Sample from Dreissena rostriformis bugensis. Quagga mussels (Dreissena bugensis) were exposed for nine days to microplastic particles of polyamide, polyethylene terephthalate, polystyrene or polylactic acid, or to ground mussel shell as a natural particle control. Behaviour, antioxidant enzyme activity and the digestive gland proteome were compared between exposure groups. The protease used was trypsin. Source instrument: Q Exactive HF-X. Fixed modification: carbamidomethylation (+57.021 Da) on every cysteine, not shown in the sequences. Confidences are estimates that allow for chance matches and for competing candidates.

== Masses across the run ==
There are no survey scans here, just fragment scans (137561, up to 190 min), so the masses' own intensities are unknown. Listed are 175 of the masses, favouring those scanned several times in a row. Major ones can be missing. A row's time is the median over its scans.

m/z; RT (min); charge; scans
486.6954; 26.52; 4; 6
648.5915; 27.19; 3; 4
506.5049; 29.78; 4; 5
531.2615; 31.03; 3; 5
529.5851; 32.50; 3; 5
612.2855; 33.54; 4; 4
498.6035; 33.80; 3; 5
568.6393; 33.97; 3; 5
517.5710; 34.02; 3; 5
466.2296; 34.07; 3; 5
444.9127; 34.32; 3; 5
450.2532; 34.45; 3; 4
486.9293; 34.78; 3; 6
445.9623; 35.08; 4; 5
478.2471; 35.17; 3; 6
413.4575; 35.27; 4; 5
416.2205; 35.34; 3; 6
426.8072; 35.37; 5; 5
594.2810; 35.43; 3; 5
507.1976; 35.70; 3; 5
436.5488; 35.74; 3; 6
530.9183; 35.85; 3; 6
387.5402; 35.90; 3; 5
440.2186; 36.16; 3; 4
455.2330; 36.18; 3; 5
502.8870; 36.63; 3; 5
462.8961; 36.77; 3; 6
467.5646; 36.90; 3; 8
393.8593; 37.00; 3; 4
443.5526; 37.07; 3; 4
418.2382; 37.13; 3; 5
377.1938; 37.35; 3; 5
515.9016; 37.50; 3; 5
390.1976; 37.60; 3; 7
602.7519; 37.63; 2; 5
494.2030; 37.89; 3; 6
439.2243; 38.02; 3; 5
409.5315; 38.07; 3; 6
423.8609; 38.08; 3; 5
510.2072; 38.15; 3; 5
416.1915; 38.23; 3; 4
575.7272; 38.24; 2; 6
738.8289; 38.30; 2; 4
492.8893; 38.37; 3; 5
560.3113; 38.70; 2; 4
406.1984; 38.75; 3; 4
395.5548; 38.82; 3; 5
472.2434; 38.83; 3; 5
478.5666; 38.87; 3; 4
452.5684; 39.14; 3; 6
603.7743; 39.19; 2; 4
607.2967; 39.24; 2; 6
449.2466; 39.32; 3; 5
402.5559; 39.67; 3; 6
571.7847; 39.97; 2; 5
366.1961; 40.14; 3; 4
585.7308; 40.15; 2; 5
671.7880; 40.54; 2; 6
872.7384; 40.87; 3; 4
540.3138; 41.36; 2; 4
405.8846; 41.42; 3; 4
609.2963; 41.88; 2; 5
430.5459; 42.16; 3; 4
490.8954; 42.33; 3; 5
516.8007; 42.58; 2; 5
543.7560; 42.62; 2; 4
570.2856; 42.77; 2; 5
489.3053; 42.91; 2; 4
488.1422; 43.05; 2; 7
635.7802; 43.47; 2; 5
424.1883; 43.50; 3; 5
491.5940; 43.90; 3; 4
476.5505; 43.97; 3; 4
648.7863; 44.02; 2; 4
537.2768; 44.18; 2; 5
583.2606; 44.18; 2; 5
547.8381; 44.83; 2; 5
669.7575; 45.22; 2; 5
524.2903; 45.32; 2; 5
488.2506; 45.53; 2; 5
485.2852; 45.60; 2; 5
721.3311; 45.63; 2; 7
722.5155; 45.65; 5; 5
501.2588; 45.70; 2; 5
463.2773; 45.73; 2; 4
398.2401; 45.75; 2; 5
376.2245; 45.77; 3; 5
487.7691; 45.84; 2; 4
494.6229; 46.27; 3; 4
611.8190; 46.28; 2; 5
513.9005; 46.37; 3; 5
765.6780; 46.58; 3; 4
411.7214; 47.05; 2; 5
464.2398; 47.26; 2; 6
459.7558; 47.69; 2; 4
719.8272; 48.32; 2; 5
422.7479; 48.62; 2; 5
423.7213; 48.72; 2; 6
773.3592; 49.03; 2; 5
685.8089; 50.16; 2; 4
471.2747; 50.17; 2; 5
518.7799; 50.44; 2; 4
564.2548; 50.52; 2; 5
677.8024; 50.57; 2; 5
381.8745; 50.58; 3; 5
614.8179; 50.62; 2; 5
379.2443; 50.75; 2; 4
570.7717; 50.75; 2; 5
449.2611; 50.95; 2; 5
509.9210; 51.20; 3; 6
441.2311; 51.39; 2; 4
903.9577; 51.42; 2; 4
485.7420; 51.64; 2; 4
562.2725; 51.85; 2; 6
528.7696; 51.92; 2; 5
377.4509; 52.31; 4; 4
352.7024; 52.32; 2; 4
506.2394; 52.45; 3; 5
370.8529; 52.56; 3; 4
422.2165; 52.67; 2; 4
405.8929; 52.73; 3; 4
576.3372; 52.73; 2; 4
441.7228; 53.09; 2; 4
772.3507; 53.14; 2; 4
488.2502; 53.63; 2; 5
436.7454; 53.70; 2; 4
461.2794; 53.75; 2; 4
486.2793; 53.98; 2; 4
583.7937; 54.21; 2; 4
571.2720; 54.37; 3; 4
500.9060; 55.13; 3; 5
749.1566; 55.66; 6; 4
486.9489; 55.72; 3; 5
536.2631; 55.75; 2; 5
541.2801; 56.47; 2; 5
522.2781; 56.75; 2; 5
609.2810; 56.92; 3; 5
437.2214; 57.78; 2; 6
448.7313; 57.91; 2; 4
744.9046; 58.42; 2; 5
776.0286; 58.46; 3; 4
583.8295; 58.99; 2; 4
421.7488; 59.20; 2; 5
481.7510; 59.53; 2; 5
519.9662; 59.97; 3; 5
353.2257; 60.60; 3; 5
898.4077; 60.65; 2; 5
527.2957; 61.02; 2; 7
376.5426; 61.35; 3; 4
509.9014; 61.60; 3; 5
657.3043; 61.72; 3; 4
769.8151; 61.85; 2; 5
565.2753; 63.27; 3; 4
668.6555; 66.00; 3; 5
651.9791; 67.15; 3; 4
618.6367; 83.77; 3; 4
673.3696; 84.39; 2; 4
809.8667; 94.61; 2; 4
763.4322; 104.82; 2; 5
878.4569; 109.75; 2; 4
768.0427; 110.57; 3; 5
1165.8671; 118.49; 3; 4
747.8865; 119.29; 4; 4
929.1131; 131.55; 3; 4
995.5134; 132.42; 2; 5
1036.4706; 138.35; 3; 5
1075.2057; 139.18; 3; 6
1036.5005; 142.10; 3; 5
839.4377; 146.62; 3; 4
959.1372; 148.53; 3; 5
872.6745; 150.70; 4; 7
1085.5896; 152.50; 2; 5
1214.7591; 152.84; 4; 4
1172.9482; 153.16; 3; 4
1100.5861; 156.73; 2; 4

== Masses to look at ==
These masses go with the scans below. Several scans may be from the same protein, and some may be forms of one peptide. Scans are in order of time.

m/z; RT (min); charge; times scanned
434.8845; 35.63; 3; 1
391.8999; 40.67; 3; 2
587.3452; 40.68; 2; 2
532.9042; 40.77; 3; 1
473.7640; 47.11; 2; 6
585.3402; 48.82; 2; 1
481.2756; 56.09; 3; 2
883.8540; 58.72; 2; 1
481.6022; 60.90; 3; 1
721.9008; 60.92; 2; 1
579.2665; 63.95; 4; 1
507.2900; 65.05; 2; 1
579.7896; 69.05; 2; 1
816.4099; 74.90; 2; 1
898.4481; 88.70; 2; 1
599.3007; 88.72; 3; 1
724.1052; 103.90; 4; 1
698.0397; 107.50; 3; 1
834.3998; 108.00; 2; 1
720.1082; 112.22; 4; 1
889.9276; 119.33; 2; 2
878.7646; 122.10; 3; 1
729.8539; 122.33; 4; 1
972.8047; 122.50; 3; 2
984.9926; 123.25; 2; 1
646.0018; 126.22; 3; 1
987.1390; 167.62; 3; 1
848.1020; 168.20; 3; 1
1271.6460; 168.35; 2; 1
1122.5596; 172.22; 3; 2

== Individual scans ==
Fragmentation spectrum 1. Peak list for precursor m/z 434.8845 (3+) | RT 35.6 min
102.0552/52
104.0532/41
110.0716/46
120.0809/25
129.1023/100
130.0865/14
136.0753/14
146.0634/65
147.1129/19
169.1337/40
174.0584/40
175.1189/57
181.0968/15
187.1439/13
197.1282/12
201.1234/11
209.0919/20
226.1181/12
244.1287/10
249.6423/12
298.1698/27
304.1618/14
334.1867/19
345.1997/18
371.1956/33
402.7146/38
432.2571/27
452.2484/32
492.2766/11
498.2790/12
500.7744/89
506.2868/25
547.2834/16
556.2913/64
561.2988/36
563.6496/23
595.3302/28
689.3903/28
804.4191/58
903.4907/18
Call: [Acetyl]-MEPVDKEKER
Reliability: high
Ion assignments: 175.1189: y1+ | 304.1618: y2+ | 432.2571: y3+ | 561.2988: y4+ | 689.3903: y5+ | 345.1997: y5++ | 804.4191: y6+ | 402.7146: y6++ | 903.4907: y7+ | 452.2484: y7++ | 500.7744: y8++ | 334.1867: y8+++ | 174.0584: b1+ | 556.2913: y9-H2O++ | 146.0634: a1+ | 169.1337: int(PV-CO) | 197.1282: int(PV) | 244.1287: int(DK) | 102.0552: immonium E | 104.0532: immonium M

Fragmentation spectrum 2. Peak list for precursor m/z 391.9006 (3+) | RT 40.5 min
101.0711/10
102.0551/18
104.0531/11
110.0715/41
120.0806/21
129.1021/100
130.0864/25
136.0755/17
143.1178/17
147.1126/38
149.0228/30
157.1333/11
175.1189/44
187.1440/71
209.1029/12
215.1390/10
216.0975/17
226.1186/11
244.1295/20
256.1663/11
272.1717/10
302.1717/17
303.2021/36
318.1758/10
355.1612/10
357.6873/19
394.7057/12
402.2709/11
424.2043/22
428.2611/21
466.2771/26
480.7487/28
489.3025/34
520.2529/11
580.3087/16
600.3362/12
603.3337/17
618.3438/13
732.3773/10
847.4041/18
Call: VKSQLESVGVK
Reliability: high
Ion assignments: 147.1126: y1+ | 303.2021: y3+ | 402.2709: y4+ | 489.3025: y5+ | 618.3438: y6+ | 129.1021: y1-H2O+ | 130.0864: y1-NH3+ | 600.3362: y6-H2O+ | 101.0711: immonium Q | 102.0551: immonium E

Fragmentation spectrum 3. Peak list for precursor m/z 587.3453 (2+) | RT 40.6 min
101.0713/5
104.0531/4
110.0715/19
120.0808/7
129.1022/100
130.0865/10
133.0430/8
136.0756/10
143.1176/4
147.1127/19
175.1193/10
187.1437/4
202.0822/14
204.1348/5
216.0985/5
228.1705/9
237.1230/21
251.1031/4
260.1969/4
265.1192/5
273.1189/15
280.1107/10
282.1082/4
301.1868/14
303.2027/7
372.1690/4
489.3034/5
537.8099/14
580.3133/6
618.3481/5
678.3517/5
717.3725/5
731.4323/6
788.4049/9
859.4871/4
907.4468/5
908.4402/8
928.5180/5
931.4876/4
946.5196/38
The same neutral mass as scan 2, in a different charge state and at about the same time. The peaks in common include scan 2's y1+, y3+, y5+ and y6+.
Call: VKSQLESVGVK
Reliability: high
Ion assignments: 147.1127: y1+ | 303.2027: y3+ | 489.3034: y5+ | 618.3481: y6+ | 731.4323: y7+ | 859.4871: y8+ | 946.5196: y9+ | 537.8099: y10++ | 228.1705: b2+ | 928.5180: b9+ | 129.1022: y1-H2O+ | 130.0865: y1-NH3+ | 101.0713: immonium Q

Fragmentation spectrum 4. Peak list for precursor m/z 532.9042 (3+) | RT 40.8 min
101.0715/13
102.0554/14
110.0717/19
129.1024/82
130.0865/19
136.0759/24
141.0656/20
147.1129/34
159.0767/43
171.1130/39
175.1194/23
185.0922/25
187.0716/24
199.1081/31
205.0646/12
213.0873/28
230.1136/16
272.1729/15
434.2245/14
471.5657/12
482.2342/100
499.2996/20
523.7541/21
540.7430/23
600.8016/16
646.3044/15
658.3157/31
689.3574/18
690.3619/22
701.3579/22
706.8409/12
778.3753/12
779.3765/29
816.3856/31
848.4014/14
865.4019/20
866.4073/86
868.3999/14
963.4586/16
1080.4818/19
Call: ADTQTPDECREFK
Reliability: fairly high
Ion assignments: 147.1129: y1+ | 868.3999: y6+ | 1080.4818: y8+ | 540.7430: y8++ | 187.0716: b2+ | 129.1024: y1-H2O+ | 130.0865: y1-NH3+ | 159.0767: a2+ | 101.0715: immonium Q | 102.0554: immonium E

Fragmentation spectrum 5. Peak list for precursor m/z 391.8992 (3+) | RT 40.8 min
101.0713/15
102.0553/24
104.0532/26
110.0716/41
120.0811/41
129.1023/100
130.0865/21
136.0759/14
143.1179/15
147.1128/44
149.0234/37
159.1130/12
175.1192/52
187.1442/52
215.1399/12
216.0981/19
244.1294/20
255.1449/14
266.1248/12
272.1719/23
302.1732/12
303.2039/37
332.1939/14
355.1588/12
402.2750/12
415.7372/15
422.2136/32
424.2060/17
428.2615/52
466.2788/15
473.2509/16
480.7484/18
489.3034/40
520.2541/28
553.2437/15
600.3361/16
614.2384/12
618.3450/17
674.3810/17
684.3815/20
Same neutral mass as scan 3, at another charge and at about the same time. Shared peaks include that scan's y1+, y3+, y5+ and y6+.
Call: VKSQLESVGVK
Reliability: high
Ion assignments: 147.1128: y1+ | 303.2039: y3+ | 402.2750: y4+ | 489.3034: y5+ | 618.3450: y6+ | 129.1023: y1-H2O+ | 130.0865: y1-NH3+ | 600.3361: y6-H2O+ | 101.0713: immonium Q | 102.0553: immonium E

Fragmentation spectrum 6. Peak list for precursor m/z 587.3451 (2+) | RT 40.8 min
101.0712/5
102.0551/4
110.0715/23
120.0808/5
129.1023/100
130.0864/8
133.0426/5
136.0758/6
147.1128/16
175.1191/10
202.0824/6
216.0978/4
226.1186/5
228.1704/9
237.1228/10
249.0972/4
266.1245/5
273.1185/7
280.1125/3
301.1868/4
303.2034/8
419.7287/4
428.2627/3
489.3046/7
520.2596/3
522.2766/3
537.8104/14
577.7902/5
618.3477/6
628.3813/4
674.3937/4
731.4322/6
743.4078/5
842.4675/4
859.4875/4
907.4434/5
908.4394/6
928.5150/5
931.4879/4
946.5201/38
Same neutral mass as scan 5, in a different charge state and at about the same time. The peaks in common include that scan's y1+, y3+, y5+ and y6+.
Call: VKSQLESVGVK
Reliability: high
Ion assignments: 147.1128: y1+ | 303.2034: y3+ | 489.3046: y5+ | 618.3477: y6+ | 731.4322: y7+ | 859.4875: y8+ | 946.5201: y9+ | 537.8104: y10++ | 228.1704: b2+ | 928.5150: b9+ | 129.1023: y1-H2O+ | 130.0864: y1-NH3+ | 842.4675: y8-NH3+ | 101.0712: immonium Q | 102.0551: immonium E

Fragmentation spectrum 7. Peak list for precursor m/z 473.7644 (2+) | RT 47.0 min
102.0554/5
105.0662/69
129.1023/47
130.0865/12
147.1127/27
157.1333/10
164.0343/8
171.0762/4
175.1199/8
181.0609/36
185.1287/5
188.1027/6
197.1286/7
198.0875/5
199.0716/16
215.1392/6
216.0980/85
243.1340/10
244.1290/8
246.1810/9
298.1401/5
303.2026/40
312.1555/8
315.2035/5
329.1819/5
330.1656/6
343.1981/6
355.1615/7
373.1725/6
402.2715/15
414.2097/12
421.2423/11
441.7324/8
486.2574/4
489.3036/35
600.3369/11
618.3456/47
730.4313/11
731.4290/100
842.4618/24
Relative to scan 6, the neutral mass is about 227.16 Da lighter. Shared peaks include that scan's y1+, y3+, y5+, y6+ and y7+.
Call: SQLESVGVK
Reliability: high
Ion assignments: 147.1127: y1+ | 246.1810: y2+ | 303.2026: y3+ | 402.2715: y4+ | 489.3036: y5+ | 618.3456: y6+ | 731.4290: y7+ | 216.0980: b2+ | 329.1819: b3+ | 129.1023: y1-H2O+ | 130.0865: y1-NH3+ | 600.3369: y6-H2O+ | 842.4618: y8-NH3+ | 421.2423: y8-H2O++ | 198.0875: b2-H2O+ | 199.0716: b2-NH3+ | 312.1555: b3-NH3+ | 188.1027: a2+ | 215.1392: int(LE-CO) | 243.1340: int(LE) | 244.1290: int(SVG) | 330.1656: int(LES) | 343.1981: int(SVGV) | 373.1725: int(ESVG) | 102.0554: immonium E

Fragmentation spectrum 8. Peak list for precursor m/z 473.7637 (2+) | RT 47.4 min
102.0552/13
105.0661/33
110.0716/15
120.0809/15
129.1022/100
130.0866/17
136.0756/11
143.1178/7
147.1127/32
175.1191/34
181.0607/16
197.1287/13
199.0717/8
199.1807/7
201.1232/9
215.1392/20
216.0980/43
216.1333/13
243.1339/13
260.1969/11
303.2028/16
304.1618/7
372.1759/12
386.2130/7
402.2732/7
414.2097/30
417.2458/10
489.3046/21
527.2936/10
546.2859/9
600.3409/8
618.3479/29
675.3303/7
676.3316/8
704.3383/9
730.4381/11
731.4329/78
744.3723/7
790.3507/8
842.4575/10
The same precursor as scan 7 and at about the same time. Recurring here: scan 7's b2+, y1+, y3+, y4+, y5+, y6+ and y7+.
Call: SQLESVGVK
Reliability: high
Ion assignments: 147.1127: y1+ | 303.2028: y3+ | 402.2732: y4+ | 489.3046: y5+ | 618.3479: y6+ | 731.4329: y7+ | 216.0980: b2+ | 129.1022: y1-H2O+ | 130.0866: y1-NH3+ | 600.3409: y6-H2O+ | 842.4575: y8-NH3+ | 199.0717: b2-NH3+ | 102.0552: immonium E
Another precursor seems to contribute: RAGELTDEEIER, charge 3, m/z 473.23; its peaks: 175.1191: y1+ | 304.1618: y2+ | 414.2097: b4+ | 417.2458: y3+ | 527.2936: b5+ | 546.2859: y4+ | 675.3303: y5+

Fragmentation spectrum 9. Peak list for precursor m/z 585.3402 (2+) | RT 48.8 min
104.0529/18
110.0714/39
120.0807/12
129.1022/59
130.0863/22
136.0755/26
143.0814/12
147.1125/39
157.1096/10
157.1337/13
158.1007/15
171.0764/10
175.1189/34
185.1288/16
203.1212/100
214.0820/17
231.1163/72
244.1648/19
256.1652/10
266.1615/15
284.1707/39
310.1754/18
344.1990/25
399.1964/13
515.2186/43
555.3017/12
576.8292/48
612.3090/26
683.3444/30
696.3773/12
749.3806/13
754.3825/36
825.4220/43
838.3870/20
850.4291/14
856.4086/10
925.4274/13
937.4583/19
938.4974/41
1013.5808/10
Call: RQSPINIVSR
Reliability: fairly high
Ion assignments: 175.1189: y1+ | 1013.5808: y9+ | 696.3773: b6+ | 157.1096: y1-H2O+ | 344.1990: a3+ | 576.8292: prec-NH3++
Another precursor seems to contribute: MVLAAAGGVDHK, charge 2, m/z 584.81; its peaks: 147.1125: y1+ | 231.1163: b2+ | 284.1707: y2+ | 399.1964: y3+ | 612.3090: y6+ | 683.3444: y7+ | 754.3825: y8+ | 825.4220: y9+

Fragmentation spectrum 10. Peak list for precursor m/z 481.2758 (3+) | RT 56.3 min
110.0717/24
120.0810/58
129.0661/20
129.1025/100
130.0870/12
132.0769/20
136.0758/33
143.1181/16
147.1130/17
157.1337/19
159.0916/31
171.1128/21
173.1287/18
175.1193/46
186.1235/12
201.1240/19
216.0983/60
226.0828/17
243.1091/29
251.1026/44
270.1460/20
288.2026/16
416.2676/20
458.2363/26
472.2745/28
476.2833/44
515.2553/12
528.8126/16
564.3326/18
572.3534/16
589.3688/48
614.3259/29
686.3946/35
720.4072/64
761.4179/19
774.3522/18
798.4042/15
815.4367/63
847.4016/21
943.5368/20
Call: TNVALKENGVQLR
Reliability: high
Ion assignments: 175.1193: y1+ | 288.2026: y2+ | 416.2676: y3+ | 572.3534: y5+ | 686.3946: y6+ | 815.4367: y7+ | 943.5368: y8+ | 472.2745: y8++ | 528.8126: y9++ | 564.3326: y10++ | 216.0983: b2+ | 798.4042: y7-NH3+

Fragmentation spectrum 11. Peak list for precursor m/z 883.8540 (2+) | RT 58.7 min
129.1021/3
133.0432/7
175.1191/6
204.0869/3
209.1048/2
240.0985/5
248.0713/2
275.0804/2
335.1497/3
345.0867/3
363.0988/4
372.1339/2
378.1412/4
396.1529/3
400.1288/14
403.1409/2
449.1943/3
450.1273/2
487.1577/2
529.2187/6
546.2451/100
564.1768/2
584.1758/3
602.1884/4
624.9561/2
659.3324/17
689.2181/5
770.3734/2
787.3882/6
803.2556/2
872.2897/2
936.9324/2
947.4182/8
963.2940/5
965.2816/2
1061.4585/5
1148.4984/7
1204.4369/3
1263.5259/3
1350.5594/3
Call: QQCSDSNCQLPNCR
Reliability: high
Ion assignments: 175.1191: y1+ | 335.1497: y2+ | 449.1943: y3+ | 546.2451: y4+ | 659.3324: y5+ | 787.3882: y6+ | 947.4182: y7+ | 1061.4585: y8+ | 1148.4984: y9+ | 1263.5259: y10+ | 1350.5594: y11+ | 529.2187: y4-NH3+ | 770.3734: y6-NH3+ | 240.0985: b2-NH3+ | 400.1288: b3-NH3+ | 487.1577: b4-NH3+ | 602.1884: b5-NH3+ | 689.2181: b6-NH3+ | 803.2556: b7-NH3+ | 963.2940: b8-NH3+ | 1204.4369: b10-NH3+ | 248.0713: int(CS) | 275.0804: int(NC) | 345.0867: int(CSD-H2O) | 363.0988: int(CSD) | 372.1339: int(PNC) | 403.1409: int(NCQ) | 450.1273: int(CSDS) | 133.0432: immonium C(cam)

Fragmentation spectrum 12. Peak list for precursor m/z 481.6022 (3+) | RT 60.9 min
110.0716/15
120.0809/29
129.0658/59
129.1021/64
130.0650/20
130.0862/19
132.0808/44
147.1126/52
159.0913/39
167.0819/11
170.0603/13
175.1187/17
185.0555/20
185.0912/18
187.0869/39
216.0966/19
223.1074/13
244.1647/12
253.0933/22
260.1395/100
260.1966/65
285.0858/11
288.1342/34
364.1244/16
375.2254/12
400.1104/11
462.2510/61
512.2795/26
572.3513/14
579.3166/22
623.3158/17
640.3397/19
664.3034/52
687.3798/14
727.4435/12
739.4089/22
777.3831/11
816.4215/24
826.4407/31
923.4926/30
Against scan 10, this peptide measures about 0.98 Da heavier. Recurring here: that scan's b2+, y1+ and y5+. Shifted by that mass: scan 10's y6+ to 687.3798, y7+ to 816.4215.
Call: TNVALKEN[Deamidated]GVQLR
Reliability: medium
Ion assignments: 175.1187: y1+ | 572.3513: y5+ | 687.3798: y6+ | 816.4215: y7+ | 216.0966: b2+

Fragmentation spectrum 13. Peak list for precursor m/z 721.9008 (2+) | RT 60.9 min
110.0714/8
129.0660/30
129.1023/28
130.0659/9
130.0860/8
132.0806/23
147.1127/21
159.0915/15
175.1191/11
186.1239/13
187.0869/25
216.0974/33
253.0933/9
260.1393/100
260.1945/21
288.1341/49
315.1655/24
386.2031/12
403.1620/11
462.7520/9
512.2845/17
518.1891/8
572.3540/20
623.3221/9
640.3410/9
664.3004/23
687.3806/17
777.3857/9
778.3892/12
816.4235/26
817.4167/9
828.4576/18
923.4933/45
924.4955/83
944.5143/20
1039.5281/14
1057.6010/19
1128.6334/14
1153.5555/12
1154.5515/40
Compared with scan 10, the neutral mass is about 0.98 Da heavier. Recurring here: scan 10's b2+, y1+ and y5+. Shifted by that mass: that scan's y6+ to 687.3806, y7+ to 816.4235, y8+ to 944.5143.
Call: TNVALKEN[Deamidated]GVQLR
Reliability: high
Ion assignments: 175.1191: y1+ | 572.3540: y5+ | 687.3806: y6+ | 816.4235: y7+ | 944.5143: y8+ | 1057.6010: y9+ | 1128.6334: y10+ | 216.0974: b2+ | 315.1655: b3+ | 386.2031: b4+

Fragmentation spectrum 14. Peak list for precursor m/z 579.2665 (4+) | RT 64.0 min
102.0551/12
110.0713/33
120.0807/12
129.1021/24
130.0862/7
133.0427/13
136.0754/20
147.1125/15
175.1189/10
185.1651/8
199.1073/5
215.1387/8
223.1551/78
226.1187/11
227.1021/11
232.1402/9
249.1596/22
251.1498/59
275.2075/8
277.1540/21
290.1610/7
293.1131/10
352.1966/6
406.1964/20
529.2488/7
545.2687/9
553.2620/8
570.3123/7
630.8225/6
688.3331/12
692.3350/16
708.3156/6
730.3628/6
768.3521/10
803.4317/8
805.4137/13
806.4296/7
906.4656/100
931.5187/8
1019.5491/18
Call: IYEFPECDDEEENKIQKK
Reliability: fairly high
Ion assignments: 147.1125: y1+ | 275.2075: y2+ | 630.8225: y10++ | 688.3331: y11++ | 768.3521: y12++ | 277.1540: b2+ | 406.1964: b3+ | 553.2620: b4+ | 129.1021: y1-H2O+ | 130.0862: y1-NH3+ | 249.1596: a2+ | 102.0551: immonium E | 120.0807: immonium F | 133.0427: immonium C(cam) | 136.0754: immonium Y

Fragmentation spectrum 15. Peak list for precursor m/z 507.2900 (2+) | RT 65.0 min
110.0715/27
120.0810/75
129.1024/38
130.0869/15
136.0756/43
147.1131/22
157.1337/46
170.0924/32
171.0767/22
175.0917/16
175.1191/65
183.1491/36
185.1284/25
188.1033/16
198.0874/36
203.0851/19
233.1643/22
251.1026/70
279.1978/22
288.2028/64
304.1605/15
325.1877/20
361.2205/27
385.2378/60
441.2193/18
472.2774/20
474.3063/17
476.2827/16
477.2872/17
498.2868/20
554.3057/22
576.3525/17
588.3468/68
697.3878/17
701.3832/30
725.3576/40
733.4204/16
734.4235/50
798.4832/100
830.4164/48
Call: QSPINIVSR
Reliability: high
Ion assignments: 175.1191: y1+ | 361.2205: y3+ | 474.3063: y4+ | 588.3468: y5+ | 798.4832: y7+ | 198.0874: b2-H2O+ | 734.4235: b7-H2O+ | 188.1033: a2+ | 498.2868: prec-H2O++ | 325.1877: int(PIN)

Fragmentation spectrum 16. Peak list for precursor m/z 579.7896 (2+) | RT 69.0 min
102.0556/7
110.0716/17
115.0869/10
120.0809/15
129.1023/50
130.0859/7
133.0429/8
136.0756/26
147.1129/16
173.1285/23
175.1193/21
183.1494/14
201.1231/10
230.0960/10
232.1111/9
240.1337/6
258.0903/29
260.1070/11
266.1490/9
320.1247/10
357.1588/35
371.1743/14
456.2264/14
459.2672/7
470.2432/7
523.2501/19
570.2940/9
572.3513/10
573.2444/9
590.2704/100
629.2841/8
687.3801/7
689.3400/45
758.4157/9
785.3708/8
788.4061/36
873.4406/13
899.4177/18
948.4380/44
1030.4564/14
Call: LPCVVPSACR
Reliability: high
Ion assignments: 175.1193: y1+ | 590.2704: y5+ | 689.3400: y6+ | 788.4061: y7+ | 948.4380: y8+ | 523.2501: y9++ | 371.1743: b3+ | 470.2432: b4+ | 573.2444: y5-NH3+ | 183.1494: a2+ | 230.0960: int(PC-CO) | 232.1111: int(CV-CO) | 258.0903: int(PC) | 260.1070: int(CV) | 357.1588: int(PCV) | 456.2264: int(PCVV) | 133.0429: immonium C(cam)

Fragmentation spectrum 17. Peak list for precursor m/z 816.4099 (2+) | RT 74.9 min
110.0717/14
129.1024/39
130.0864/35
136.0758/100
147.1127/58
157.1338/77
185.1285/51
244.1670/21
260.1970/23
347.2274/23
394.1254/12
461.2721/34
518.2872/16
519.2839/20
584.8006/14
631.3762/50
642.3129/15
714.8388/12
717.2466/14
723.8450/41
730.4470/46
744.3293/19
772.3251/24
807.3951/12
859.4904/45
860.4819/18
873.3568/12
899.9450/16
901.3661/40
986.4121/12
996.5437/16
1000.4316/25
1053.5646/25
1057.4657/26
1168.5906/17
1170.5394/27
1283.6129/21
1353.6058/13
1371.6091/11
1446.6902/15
Call: ALYDDGHEVGISSIR
Reliability: fairly high
Ion assignments: 860.4819: y8+ | 185.1285: b2+ | 772.3251: b7+ | 901.3661: b8+ | 1000.4316: b9+ | 1057.4657: b10+ | 1170.5394: b11+ | 157.1338: a2+ | 744.3293: a7+ | 807.3951: prec-H2O++ | 394.1254: int(YDD) | 110.0717: immonium H | 136.0758: immonium Y

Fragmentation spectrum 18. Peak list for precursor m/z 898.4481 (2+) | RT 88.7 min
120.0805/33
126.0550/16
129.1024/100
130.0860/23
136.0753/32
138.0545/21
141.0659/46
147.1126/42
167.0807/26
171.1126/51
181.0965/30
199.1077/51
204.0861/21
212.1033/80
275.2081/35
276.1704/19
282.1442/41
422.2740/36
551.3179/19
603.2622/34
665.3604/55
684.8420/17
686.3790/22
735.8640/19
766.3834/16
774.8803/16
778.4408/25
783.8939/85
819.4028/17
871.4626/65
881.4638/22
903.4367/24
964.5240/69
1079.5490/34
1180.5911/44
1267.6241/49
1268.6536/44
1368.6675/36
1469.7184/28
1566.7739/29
Call: GTAPNSSTDWINEFKK selected as M+1
Reliability: fairly high
Alternatives: GTAPN[Deamidated]SSTDWINEFKK, very low
Ion assignments (best match): 147.1126: y1+ | 275.2081: y2+ | 422.2740: y3+ | 551.3179: y4+ | 665.3604: y5+ | 778.4408: y6+ | 964.5240: y7+ | 1079.5490: y8+ | 1180.5911: y9+ | 1267.6241: y10+ | 129.1024: y1-H2O+ | 130.0860: y1-NH3+ | 141.0659: b2-H2O+ | 212.1033: b3-H2O+ | 276.1704: int(FK) | 120.0805: immonium F

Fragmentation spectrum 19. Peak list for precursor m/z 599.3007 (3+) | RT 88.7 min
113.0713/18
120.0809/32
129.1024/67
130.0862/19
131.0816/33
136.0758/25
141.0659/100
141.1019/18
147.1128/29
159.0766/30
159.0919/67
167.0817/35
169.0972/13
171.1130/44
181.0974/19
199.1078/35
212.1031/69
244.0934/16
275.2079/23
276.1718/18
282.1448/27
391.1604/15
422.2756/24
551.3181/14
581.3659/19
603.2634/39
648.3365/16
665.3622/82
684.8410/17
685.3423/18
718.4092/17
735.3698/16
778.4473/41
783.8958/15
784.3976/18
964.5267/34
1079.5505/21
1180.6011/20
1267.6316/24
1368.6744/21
Call: GTAPNSSTDWINEFKK selected as M+1
Reliability: fairly high
Ion assignments: 147.1128: y1+ | 275.2079: y2+ | 422.2756: y3+ | 551.3181: y4+ | 665.3622: y5+ | 778.4473: y6+ | 964.5267: y7+ | 1079.5505: y8+ | 1180.6011: y9+ | 1267.6316: y10+ | 159.0766: b2+ | 129.1024: y1-H2O+ | 130.0862: y1-NH3+ | 648.3365: y5-NH3+ | 141.0659: b2-H2O+ | 212.1031: b3-H2O+ | 131.0816: a2+ | 141.1019: int(AP-CO) | 169.0972: int(AP) | 244.0934: int(NE) | 276.1718: int(FK) | 391.1604: int(NEF) | 120.0809: immonium F | 159.0919: immonium W

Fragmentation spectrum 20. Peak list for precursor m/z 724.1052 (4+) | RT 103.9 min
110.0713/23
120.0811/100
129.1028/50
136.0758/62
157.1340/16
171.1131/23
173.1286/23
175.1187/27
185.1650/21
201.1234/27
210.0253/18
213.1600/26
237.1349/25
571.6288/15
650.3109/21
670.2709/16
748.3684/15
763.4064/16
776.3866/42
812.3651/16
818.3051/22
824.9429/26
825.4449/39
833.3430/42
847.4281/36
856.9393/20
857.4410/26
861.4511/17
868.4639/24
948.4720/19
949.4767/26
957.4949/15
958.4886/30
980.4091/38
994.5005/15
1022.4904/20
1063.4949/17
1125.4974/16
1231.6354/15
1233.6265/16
Call: VHCCLYFISPTGHGLKPLDVEFM[Oxidation]R selected as M+1
Reliability: fairly high
Ion assignments: 175.1187: y1+ | 812.3651: y6+ | 1022.4904: y8+ | 856.9393: y15++ | 571.6288: y15+++ | 237.1349: b2+ | 670.2709: b5+ | 833.3430: b6+ | 980.4091: b7+ | 824.9429: y15-CH4SO++ | 948.4720: y17-NH3++ | 110.0713: immonium H | 120.0811: immonium F | 136.0758: immonium Y | 825.4449: y15-CH4SO++ iso1 | 857.4410: y15++ iso1

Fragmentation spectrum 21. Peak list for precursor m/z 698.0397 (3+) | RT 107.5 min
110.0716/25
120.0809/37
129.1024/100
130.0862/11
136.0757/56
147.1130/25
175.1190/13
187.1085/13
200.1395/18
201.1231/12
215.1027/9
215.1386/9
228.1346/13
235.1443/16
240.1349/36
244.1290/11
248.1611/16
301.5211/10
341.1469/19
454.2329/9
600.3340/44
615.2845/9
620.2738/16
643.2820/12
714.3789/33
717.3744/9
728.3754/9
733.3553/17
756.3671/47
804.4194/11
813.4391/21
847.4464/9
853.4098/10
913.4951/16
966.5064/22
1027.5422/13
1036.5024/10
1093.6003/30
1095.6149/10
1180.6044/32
Call: VYQDHLPLVDVVNPDQIK
Reliability: high
Ion assignments: 147.1130: y1+ | 600.3340: y5+ | 714.3789: y6+ | 813.4391: y7+ | 1027.5422: y9+ | 643.2820: b5+ | 756.3671: b6+ | 853.4098: b7+ | 966.5064: b8+ | 1180.6044: b10+ | 129.1024: y1-H2O+ | 130.0862: y1-NH3+ | 235.1443: a2+ | 615.2845: a5+ | 728.3754: a6+ | 187.1085: int(VD-CO) | 215.1027: int(VD) | 341.1469: int(PDQ) | 454.2329: int(PDQI) | 110.0716: immonium H | 136.0757: immonium Y

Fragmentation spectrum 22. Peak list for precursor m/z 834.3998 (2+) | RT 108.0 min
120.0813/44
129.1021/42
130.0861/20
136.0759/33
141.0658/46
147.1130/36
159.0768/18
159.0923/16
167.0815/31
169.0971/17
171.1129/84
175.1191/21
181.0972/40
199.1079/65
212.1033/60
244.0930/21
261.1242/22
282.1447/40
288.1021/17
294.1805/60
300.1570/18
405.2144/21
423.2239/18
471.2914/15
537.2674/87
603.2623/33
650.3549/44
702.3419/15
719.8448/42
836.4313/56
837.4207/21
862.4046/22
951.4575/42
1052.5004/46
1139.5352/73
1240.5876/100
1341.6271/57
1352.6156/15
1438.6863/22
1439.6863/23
Call: GTAPNSSTDWINEFK selected as M+1
Reliability: fairly high
Ion assignments: 147.1130: y1+ | 294.1805: y2+ | 423.2239: y3+ | 537.2674: y4+ | 650.3549: y5+ | 836.4313: y6+ | 951.4575: y7+ | 1052.5004: y8+ | 1139.5352: y9+ | 159.0768: b2+ | 129.1021: y1-H2O+ | 130.0861: y1-NH3+ | 405.2144: y3-H2O+ | 141.0658: b2-H2O+ | 212.1033: b3-H2O+ | 169.0971: int(AP) | 244.0930: int(NE) | 120.0813: immonium F | 159.0923: immonium W

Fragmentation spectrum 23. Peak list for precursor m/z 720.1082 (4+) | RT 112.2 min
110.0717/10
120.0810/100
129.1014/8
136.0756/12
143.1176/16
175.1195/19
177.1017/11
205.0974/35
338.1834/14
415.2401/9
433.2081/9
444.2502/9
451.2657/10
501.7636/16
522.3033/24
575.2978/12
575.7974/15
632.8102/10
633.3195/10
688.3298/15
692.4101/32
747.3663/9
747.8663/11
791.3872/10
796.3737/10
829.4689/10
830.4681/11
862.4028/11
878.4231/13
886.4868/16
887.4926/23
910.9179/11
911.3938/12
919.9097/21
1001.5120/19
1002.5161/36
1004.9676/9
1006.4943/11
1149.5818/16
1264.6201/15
Call: unknown

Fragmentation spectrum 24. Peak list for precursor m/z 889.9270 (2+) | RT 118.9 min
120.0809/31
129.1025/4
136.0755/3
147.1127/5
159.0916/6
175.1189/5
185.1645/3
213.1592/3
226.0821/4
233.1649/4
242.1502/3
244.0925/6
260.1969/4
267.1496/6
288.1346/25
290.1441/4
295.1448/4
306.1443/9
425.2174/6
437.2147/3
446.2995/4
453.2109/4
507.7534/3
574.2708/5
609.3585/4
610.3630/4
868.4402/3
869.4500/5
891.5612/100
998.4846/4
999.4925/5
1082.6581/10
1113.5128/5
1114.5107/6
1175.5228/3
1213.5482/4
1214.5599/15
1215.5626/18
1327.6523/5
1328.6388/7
Call: GTFFITDEGSDYSVIK
Reliability: high
Ion assignments: 147.1127: y1+ | 260.1969: y2+ | 446.2995: y4+ | 609.3585: y5+ | 868.4402: y8+ | 1213.5482: y11+ | 306.1443: b3+ | 453.2109: b4+ | 129.1025: y1-H2O+ | 288.1346: b3-H2O+ | 425.2174: a4+ | 120.0809: immonium F | 136.0755: immonium Y

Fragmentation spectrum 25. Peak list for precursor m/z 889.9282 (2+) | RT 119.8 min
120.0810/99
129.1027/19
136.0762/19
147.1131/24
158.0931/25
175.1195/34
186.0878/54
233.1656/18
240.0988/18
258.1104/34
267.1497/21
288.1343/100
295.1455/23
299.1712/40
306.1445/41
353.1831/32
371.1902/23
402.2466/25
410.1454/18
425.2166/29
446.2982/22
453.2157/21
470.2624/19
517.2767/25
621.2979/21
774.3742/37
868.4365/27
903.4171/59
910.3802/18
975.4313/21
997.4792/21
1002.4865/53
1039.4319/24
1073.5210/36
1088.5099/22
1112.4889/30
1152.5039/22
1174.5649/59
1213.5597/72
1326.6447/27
The same precursor as scan 24. Recurring here: that scan's b3+, b4+, y1+, y4+, y8+ and y11+.
Call: GTFFITDEGSDYSVIK
Reliability: high
Ion assignments: 147.1131: y1+ | 446.2982: y4+ | 868.4365: y8+ | 997.4792: y9+ | 1213.5597: y11+ | 1326.6447: y12+ | 306.1445: b3+ | 453.2157: b4+ | 129.1027: y1-H2O+ | 288.1343: b3-H2O+ | 425.2166: a4+ | 120.0810: immonium F | 136.0762: immonium Y

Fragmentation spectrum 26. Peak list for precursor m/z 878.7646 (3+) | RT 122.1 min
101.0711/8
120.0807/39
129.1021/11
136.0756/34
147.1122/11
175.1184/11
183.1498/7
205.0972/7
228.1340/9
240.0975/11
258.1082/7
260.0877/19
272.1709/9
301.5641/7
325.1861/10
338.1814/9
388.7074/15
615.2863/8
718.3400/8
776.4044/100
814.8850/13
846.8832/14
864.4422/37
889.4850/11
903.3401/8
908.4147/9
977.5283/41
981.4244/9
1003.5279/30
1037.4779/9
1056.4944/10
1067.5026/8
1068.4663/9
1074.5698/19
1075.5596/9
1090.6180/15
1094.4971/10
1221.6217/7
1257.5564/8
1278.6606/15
Call: YGDTTKELEGYVGFANLPNQVYR
Reliability: high
Ion assignments: 175.1184: y1+ | 338.1814: y2+ | 776.4044: y6+ | 388.7074: y6++ | 889.4850: y7+ | 1003.5279: y8+ | 1074.5698: y9+ | 1221.6217: y10+ | 1278.6606: y11+ | 1037.4779: b9+ | 1094.4971: b10+ | 1257.5564: b11+ | 205.0972: int(GF) | 228.1340: int(NL) | 325.1861: int(NLP) | 101.0711: immonium Q | 120.0807: immonium F | 136.0756: immonium Y

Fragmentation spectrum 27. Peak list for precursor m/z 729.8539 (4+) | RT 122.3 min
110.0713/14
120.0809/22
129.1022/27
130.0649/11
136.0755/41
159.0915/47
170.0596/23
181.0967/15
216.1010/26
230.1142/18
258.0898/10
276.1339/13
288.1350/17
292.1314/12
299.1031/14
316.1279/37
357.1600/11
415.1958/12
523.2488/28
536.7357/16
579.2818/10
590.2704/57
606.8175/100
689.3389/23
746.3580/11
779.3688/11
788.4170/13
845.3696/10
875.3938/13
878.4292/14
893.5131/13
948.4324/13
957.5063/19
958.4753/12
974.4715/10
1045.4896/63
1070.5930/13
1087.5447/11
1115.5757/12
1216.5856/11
Relative to scan 16, the neutral mass is about 1757.82 Da heavier. Shared peaks include scan 16's y5+, y6+, y8+ and y9++.
Call: WEVLISDYHDLSGDKLPCVVPSACR
Reliability: fairly high
Ion assignments: 590.2704: y5+ | 689.3389: y6+ | 948.4324: y8+ | 1045.4896: y9+ | 523.2488: y9++ | 316.1279: b2+ | 415.1958: b3+ | 878.4292: y16-H2O++ | 288.1350: a2+ | 258.0898: int(PC) | 357.1600: int(PCV) | 110.0713: immonium H | 136.0755: immonium Y | 159.0915: immonium W

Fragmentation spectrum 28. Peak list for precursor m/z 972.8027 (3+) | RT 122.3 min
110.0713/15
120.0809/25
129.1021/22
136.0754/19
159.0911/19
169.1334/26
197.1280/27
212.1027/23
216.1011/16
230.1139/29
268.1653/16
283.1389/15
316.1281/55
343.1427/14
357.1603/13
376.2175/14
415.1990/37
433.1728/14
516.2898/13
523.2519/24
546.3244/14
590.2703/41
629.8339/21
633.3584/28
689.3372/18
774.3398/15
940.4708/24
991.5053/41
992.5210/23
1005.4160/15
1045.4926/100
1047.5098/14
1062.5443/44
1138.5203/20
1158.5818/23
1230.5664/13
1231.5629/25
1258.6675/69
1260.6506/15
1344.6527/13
The same neutral mass as scan 27, at another charge and at about the same time. Shared peaks include scan 27's b2+, b3+, y5+, y6+, y9+ and y9++.
Call: WEVLISDYHDLSGDKLPCVVPSACR
Reliability: fairly high
Ion assignments: 590.2703: y5+ | 689.3372: y6+ | 1045.4926: y9+ | 523.2519: y9++ | 1158.5818: y10+ | 1138.5203: y20++ | 316.1281: b2+ | 415.1990: b3+ | 357.1603: int(PCV) | 110.0713: immonium H | 136.0754: immonium Y | 159.0911: immonium W
Another precursor seems to contribute: MTEAPLMCAYCVTEPVAGSDVSGIQTK, charge 3, m/z 972.44; its peaks: 376.2175: y3+ | 433.1728: b4+ | 546.3244: y5+ | 633.3584: y6+ | 991.5053: y10+ | 1005.4160: b9+ | 1062.5443: y11+ | 1258.6675: y13+

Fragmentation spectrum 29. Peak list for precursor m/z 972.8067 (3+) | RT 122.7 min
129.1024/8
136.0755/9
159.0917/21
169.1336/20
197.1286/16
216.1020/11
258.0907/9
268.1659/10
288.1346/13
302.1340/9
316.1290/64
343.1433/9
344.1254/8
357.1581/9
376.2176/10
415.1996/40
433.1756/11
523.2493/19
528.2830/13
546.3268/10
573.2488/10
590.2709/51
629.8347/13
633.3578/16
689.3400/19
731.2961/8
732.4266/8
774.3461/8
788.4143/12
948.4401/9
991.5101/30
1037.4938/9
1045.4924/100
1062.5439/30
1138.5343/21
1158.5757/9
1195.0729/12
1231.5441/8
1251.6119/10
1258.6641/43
The same neutral mass as scan 27, in a different charge state and at about the same time. The peaks in common include that scan's b2+, b3+, y5+, y6+, y8+, y9+ and y9++.
Call: WEVLISDYHDLSGDKLPCVVPSACR
Reliability: fairly high
Ion assignments: 590.2709: y5+ | 689.3400: y6+ | 788.4143: y7+ | 948.4401: y8+ | 1045.4924: y9+ | 523.2493: y9++ | 1158.5757: y10+ | 1037.4938: y18++ | 1138.5343: y20++ | 1195.0729: y21++ | 1251.6119: y22++ | 316.1290: b2+ | 415.1996: b3+ | 528.2830: b4+ | 573.2488: y5-NH3+ | 288.1346: a2+ | 169.1336: int(VP-CO) | 197.1286: int(VP) | 258.0907: int(PC) | 357.1581: int(PCV) | 136.0755: immonium Y | 159.0917: immonium W
Another precursor seems to contribute: MTEAPLMCAYCVTEPVAGSDVSGIQTK, charge 3, m/z 972.44; its peaks: 376.2176: y3+ | 433.1756: b4+ | 546.3268: y5+ | 633.3578: y6+ | 732.4266: y7+ | 991.5101: y10+ | 1062.5439: y11+ | 1258.6641: y13+

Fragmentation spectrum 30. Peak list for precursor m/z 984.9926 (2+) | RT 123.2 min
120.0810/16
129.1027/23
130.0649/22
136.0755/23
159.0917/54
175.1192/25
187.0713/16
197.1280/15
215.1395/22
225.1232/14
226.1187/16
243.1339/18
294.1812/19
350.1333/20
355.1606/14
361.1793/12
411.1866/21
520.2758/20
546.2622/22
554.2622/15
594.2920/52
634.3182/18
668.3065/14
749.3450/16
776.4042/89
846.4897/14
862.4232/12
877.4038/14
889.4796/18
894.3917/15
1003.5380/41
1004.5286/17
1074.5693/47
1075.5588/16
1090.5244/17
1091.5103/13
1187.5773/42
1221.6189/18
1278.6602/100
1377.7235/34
Against scan 26, this peptide measures about 665.30 Da lighter. The peaks in common include scan 26's y1+, y6+, y8+, y9+ and y11+.
Call: ELEGYVGFANLPNQVYR
Reliability: high
Ion assignments: 175.1192: y1+ | 776.4042: y6+ | 1003.5380: y8+ | 1074.5693: y9+ | 1278.6602: y11+ | 1377.7235: y12+ | 243.1339: b2+ | 225.1232: b2-H2O+ | 411.1866: b4-H2O+ | 877.4038: b8-H2O+ | 215.1395: a2+ | 187.0713: int(EG) | 350.1333: int(EGY) | 120.0810: immonium F | 136.0755: immonium Y
Another precursor seems to contribute: KPDDWDDEM[Oxidation]DGEWEPPMIDNPEFK, charge 3, m/z 984.41; its peaks: 294.1812: y2+ | 520.2758: y4+ | 634.3182: y5+ | 749.3450: y6+ | 1090.5244: y9+ | 1187.5773: y10+

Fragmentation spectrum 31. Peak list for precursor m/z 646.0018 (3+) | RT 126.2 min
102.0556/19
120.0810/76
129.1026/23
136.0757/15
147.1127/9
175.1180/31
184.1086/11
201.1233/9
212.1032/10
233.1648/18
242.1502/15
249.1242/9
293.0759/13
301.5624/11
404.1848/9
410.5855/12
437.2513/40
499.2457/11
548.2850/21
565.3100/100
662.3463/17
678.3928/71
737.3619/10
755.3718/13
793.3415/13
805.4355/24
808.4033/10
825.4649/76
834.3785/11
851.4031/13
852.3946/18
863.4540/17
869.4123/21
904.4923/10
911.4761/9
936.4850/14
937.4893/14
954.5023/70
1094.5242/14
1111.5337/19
Call: NPDLRDGTIEFLQYVR
Reliability: high
Ion assignments: 175.1180: y1+ | 437.2513: y3+ | 565.3100: y4+ | 678.3928: y5+ | 825.4649: y6+ | 954.5023: y7+ | 805.4355: y13++ | 911.4761: y15++ | 212.1032: b2+ | 869.4123: b8+ | 1111.5337: b10+ | 548.2850: y4-NH3+ | 936.4850: y7-H2O+ | 937.4893: y7-NH3+ | 851.4031: b8-H2O+ | 852.3946: b8-NH3+ | 1094.5242: b10-NH3+ | 184.1086: a2+ | 242.1502: int(LQ) | 102.0556: immonium E | 120.0810: immonium F | 136.0757: immonium Y

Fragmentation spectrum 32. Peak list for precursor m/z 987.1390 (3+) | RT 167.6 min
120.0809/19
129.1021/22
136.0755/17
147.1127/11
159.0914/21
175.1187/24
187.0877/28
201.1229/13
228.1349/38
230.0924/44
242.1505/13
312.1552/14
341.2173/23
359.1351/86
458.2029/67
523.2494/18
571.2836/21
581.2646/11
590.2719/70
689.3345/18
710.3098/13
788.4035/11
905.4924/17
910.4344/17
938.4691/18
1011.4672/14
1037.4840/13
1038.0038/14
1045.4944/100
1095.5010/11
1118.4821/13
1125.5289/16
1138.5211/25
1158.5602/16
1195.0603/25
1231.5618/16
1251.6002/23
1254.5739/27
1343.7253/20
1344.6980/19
Relative to scan 29, the neutral mass is about 43.00 Da heavier. The peaks in common include scan 29's y7+, y9+, y9++, y10+, y18++, y20++, y21++ and y22++. Moved by the same mass: scan 29's b2+ to 359.1351, b3+ to 458.2029, b4+ to 571.2836.
Call: [Carbamyl]-WEVLISDYHDLSGDKLPCVVPSACR
Reliability: fairly high
Ion assignments: 175.1187: y1+ | 590.2719: y5+ | 689.3345: y6+ | 788.4035: y7+ | 1045.4944: y9+ | 523.2494: y9++ | 1158.5602: y10+ | 1037.4840: y18++ | 1138.5211: y20++ | 1195.0603: y21++ | 1251.6002: y22++ | 230.0924: b1+ | 359.1351: b2+ | 458.2029: b3+ | 571.2836: b4+ | 201.1229: int(IS) | 136.0755: immonium Y | 159.0914: immonium W

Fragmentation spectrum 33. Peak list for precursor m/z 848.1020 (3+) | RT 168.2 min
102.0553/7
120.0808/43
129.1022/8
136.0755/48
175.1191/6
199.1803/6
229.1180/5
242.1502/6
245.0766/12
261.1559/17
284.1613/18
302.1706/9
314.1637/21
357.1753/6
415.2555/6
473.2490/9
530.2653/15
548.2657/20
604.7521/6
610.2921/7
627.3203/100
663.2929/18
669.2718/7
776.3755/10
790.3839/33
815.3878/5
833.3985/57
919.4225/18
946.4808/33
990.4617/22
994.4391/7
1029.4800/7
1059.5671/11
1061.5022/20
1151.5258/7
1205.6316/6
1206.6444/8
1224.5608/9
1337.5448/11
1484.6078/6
Call: STLINSLFLTDLYAAEYPGPSNR
Reliability: high
Ion assignments: 175.1191: y1+ | 473.2490: y4+ | 530.2653: y5+ | 627.3203: y6+ | 314.1637: y6++ | 790.3839: y7+ | 919.4225: y8+ | 990.4617: y9+ | 1061.5022: y10+ | 1224.5608: y11+ | 302.1706: b3+ | 415.2555: b4+ | 1205.6316: b11+ | 610.2921: y6-NH3+ | 284.1613: b3-H2O+ | 229.1180: int(DL) | 102.0553: immonium E | 120.0808: immonium F | 136.0755: immonium Y

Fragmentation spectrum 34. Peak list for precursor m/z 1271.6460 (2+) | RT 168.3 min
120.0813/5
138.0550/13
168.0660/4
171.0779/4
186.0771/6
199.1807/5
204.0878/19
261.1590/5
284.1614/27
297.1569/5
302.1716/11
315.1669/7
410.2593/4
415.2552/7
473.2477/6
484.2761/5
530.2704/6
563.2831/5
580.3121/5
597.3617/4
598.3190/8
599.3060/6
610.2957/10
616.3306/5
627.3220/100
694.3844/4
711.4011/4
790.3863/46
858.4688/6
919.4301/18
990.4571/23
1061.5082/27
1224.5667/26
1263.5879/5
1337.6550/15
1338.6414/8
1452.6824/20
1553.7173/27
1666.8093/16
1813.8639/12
The same neutral mass as scan 33, at another charge and at about the same time. Recurring here: scan 33's y4+, y5+, y6+, y7+, y8+, y9+, y10+ and y11+.
Call: STLINSLFLTDLYAAEYPGPSNR
Reliability: high
Ion assignments: 473.2477: y4+ | 530.2704: y5+ | 627.3220: y6+ | 790.3863: y7+ | 919.4301: y8+ | 990.4571: y9+ | 1061.5082: y10+ | 1224.5667: y11+ | 1337.6550: y12+ | 1452.6824: y13+ | 1553.7173: y14+ | 1666.8093: y15+ | 1813.8639: y16+ | 302.1716: b3+ | 415.2552: b4+ | 616.3306: b6+ | 610.2957: y6-NH3+ | 171.0779: b2-H2O+ | 284.1614: b3-H2O+ | 598.3190: b6-H2O+ | 599.3060: b6-NH3+ | 711.4011: b7-H2O+ | 858.4688: b8-H2O+ | 261.1590: int(LF) | 297.1569: int(INS-H2O) | 315.1669: int(INS) | 120.0813: immonium F

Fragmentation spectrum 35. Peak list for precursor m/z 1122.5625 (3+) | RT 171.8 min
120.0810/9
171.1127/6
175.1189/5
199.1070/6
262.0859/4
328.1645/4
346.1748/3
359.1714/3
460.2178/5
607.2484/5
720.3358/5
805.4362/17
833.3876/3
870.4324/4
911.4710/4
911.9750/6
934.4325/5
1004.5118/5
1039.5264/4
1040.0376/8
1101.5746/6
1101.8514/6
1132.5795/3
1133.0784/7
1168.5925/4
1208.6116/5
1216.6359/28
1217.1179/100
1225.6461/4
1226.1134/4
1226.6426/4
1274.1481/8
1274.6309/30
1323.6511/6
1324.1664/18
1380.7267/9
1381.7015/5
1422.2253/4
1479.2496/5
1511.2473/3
Relative to scan 31, this peptide measures about 1429.68 Da heavier. Recurring here: scan 31's y1+, y13++ and y15++.
Call: TPFNMLVDPAWASNPDLRDGTIEFLQYVR
Reliability: fairly high
Ion assignments: 175.1189: y1+ | 1225.6461: y10+ | 805.4362: y13++ | 911.4710: y15++ | 199.1070: b2+ | 346.1748: b3+ | 460.2178: b4+ | 1323.6511: y11-NH3+ | 328.1645: b3-H2O+ | 171.1127: a2+ | 359.1714: int(PFN) | 120.0810: immonium F | 911.9750: y15++ iso1 | 1226.6426: y10+ iso1

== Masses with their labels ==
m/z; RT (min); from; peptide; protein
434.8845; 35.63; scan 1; [Acetyl]-MEPVDKEKER; Septin-7 (A0A9D3Y618)
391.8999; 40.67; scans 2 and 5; VKSQLESVGVK; NodB homology domain-containing protein (A0A9D3YQQ3)
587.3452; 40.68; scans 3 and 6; VKSQLESVGVK; NodB homology domain-containing protein (A0A9D3YQQ3)
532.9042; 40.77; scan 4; ADTQTPDECREFK; Septin-7 (A0A9D3Y618)
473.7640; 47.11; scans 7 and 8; SQLESVGVK; NodB homology domain-containing protein (A0A9D3YQQ3)
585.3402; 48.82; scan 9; RQSPINIVSR; Carbonic anhydrase (A0A9D4MU97)
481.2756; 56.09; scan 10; TNVALKENGVQLR; Septin-7 (A0A9D3Y618)
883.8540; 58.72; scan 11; QQCSDSNCQLPNCR; NodB homology domain-containing protein (A0A9D3YQQ3)
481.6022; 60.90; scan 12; TNVALKEN[Deamidated]GVQLR (uncertain); Septin-7 (A0A9D3Y618), if the peptide is right
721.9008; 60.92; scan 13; TNVALKEN[Deamidated]GVQLR; Septin-7 (A0A9D3Y618)
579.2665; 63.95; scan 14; IYEFPECDDEEENKIQKK; Septin-7 (A0A9D3Y618)
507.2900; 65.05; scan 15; QSPINIVSR; Carbonic anhydrase (A0A9D4MU97)
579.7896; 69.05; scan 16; LPCVVPSACR; NodB homology domain-containing protein (A0A9D3YQQ3)
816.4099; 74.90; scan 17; ALYDDGHEVGISSIR; NodB homology domain-containing protein (A0A9D3YQQ3)
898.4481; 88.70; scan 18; GTAPNSSTDWINEFKK selected as M+1; NodB homology domain-containing protein (A0A9D3YQQ3)
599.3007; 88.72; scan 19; GTAPNSSTDWINEFKK selected as M+1; NodB homology domain-containing protein (A0A9D3YQQ3)
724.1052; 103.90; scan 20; VHCCLYFISPTGHGLKPLDVEFM[Oxidation]R selected as M+1; Septin-7 (A0A9D3Y618)
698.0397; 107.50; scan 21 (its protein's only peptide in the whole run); VYQDHLPLVDVVNPDQIK; RING-type E3 ubiquitin transferase (A0A9D4JV23) (rests on one peptide)
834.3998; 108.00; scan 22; GTAPNSSTDWINEFK selected as M+1; NodB homology domain-containing protein (A0A9D3YQQ3)
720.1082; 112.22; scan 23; unknown; -
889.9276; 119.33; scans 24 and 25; GTFFITDEGSDYSVIK; NodB homology domain-containing protein (A0A9D3YQQ3)
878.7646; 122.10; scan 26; YGDTTKELEGYVGFANLPNQVYR; Septin-7 (A0A9D3Y618)
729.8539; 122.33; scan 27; WEVLISDYHDLSGDKLPCVVPSACR; NodB homology domain-containing protein (A0A9D3YQQ3)
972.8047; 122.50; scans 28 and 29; WEVLISDYHDLSGDKLPCVVPSACR; NodB homology domain-containing protein (A0A9D3YQQ3)
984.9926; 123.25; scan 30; ELEGYVGFANLPNQVYR; Septin-7 (A0A9D3Y618)
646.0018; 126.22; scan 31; NPDLRDGTIEFLQYVR; NodB homology domain-containing protein (A0A9D3YQQ3)
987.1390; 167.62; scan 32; [Carbamyl]-WEVLISDYHDLSGDKLPCVVPSACR; NodB homology domain-containing protein (A0A9D3YQQ3)
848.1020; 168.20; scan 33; STLINSLFLTDLYAAEYPGPSNR; Septin-7 (A0A9D3Y618)
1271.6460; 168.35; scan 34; STLINSLFLTDLYAAEYPGPSNR; Septin-7 (A0A9D3Y618)
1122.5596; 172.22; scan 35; TPFNMLVDPAWASNPDLRDGTIEFLQYVR; NodB homology domain-containing protein (A0A9D3YQQ3)

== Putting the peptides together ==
- Scans 1, 4, 10, 13, 14, 20, 26, 30, 33 and 34: 8 peptides of Septin-7 (DPMN_193082, A0A9D3Y618, Dreissena polymorpha). These scans cover residues 69-78, 82-104, 126-148, 158-170, 220-243, 258-270 and 284-301 of its 495 residues. Scan 12 may belong here too.
- Scans 2, 3, 5, 6, 7, 8, 11, 16, 17, 18, 19, 22, 24, 25, 27, 28, 29, 31, 32 and 35: 11 peptides of NodB homology domain-containing protein (DPMN_078221, A0A9D3YQQ3, Dreissena polymorpha). These scans cover residues 63-76, 128-185, 258-282 and 307-335 of its 372 residues.
- Scans 9 and 15: 2 peptides of Carbonic anhydrase (DPMN_007831, A0A9D4MU97, Dreissena polymorpha). These scans cover residues 29-38 of its 308 residues.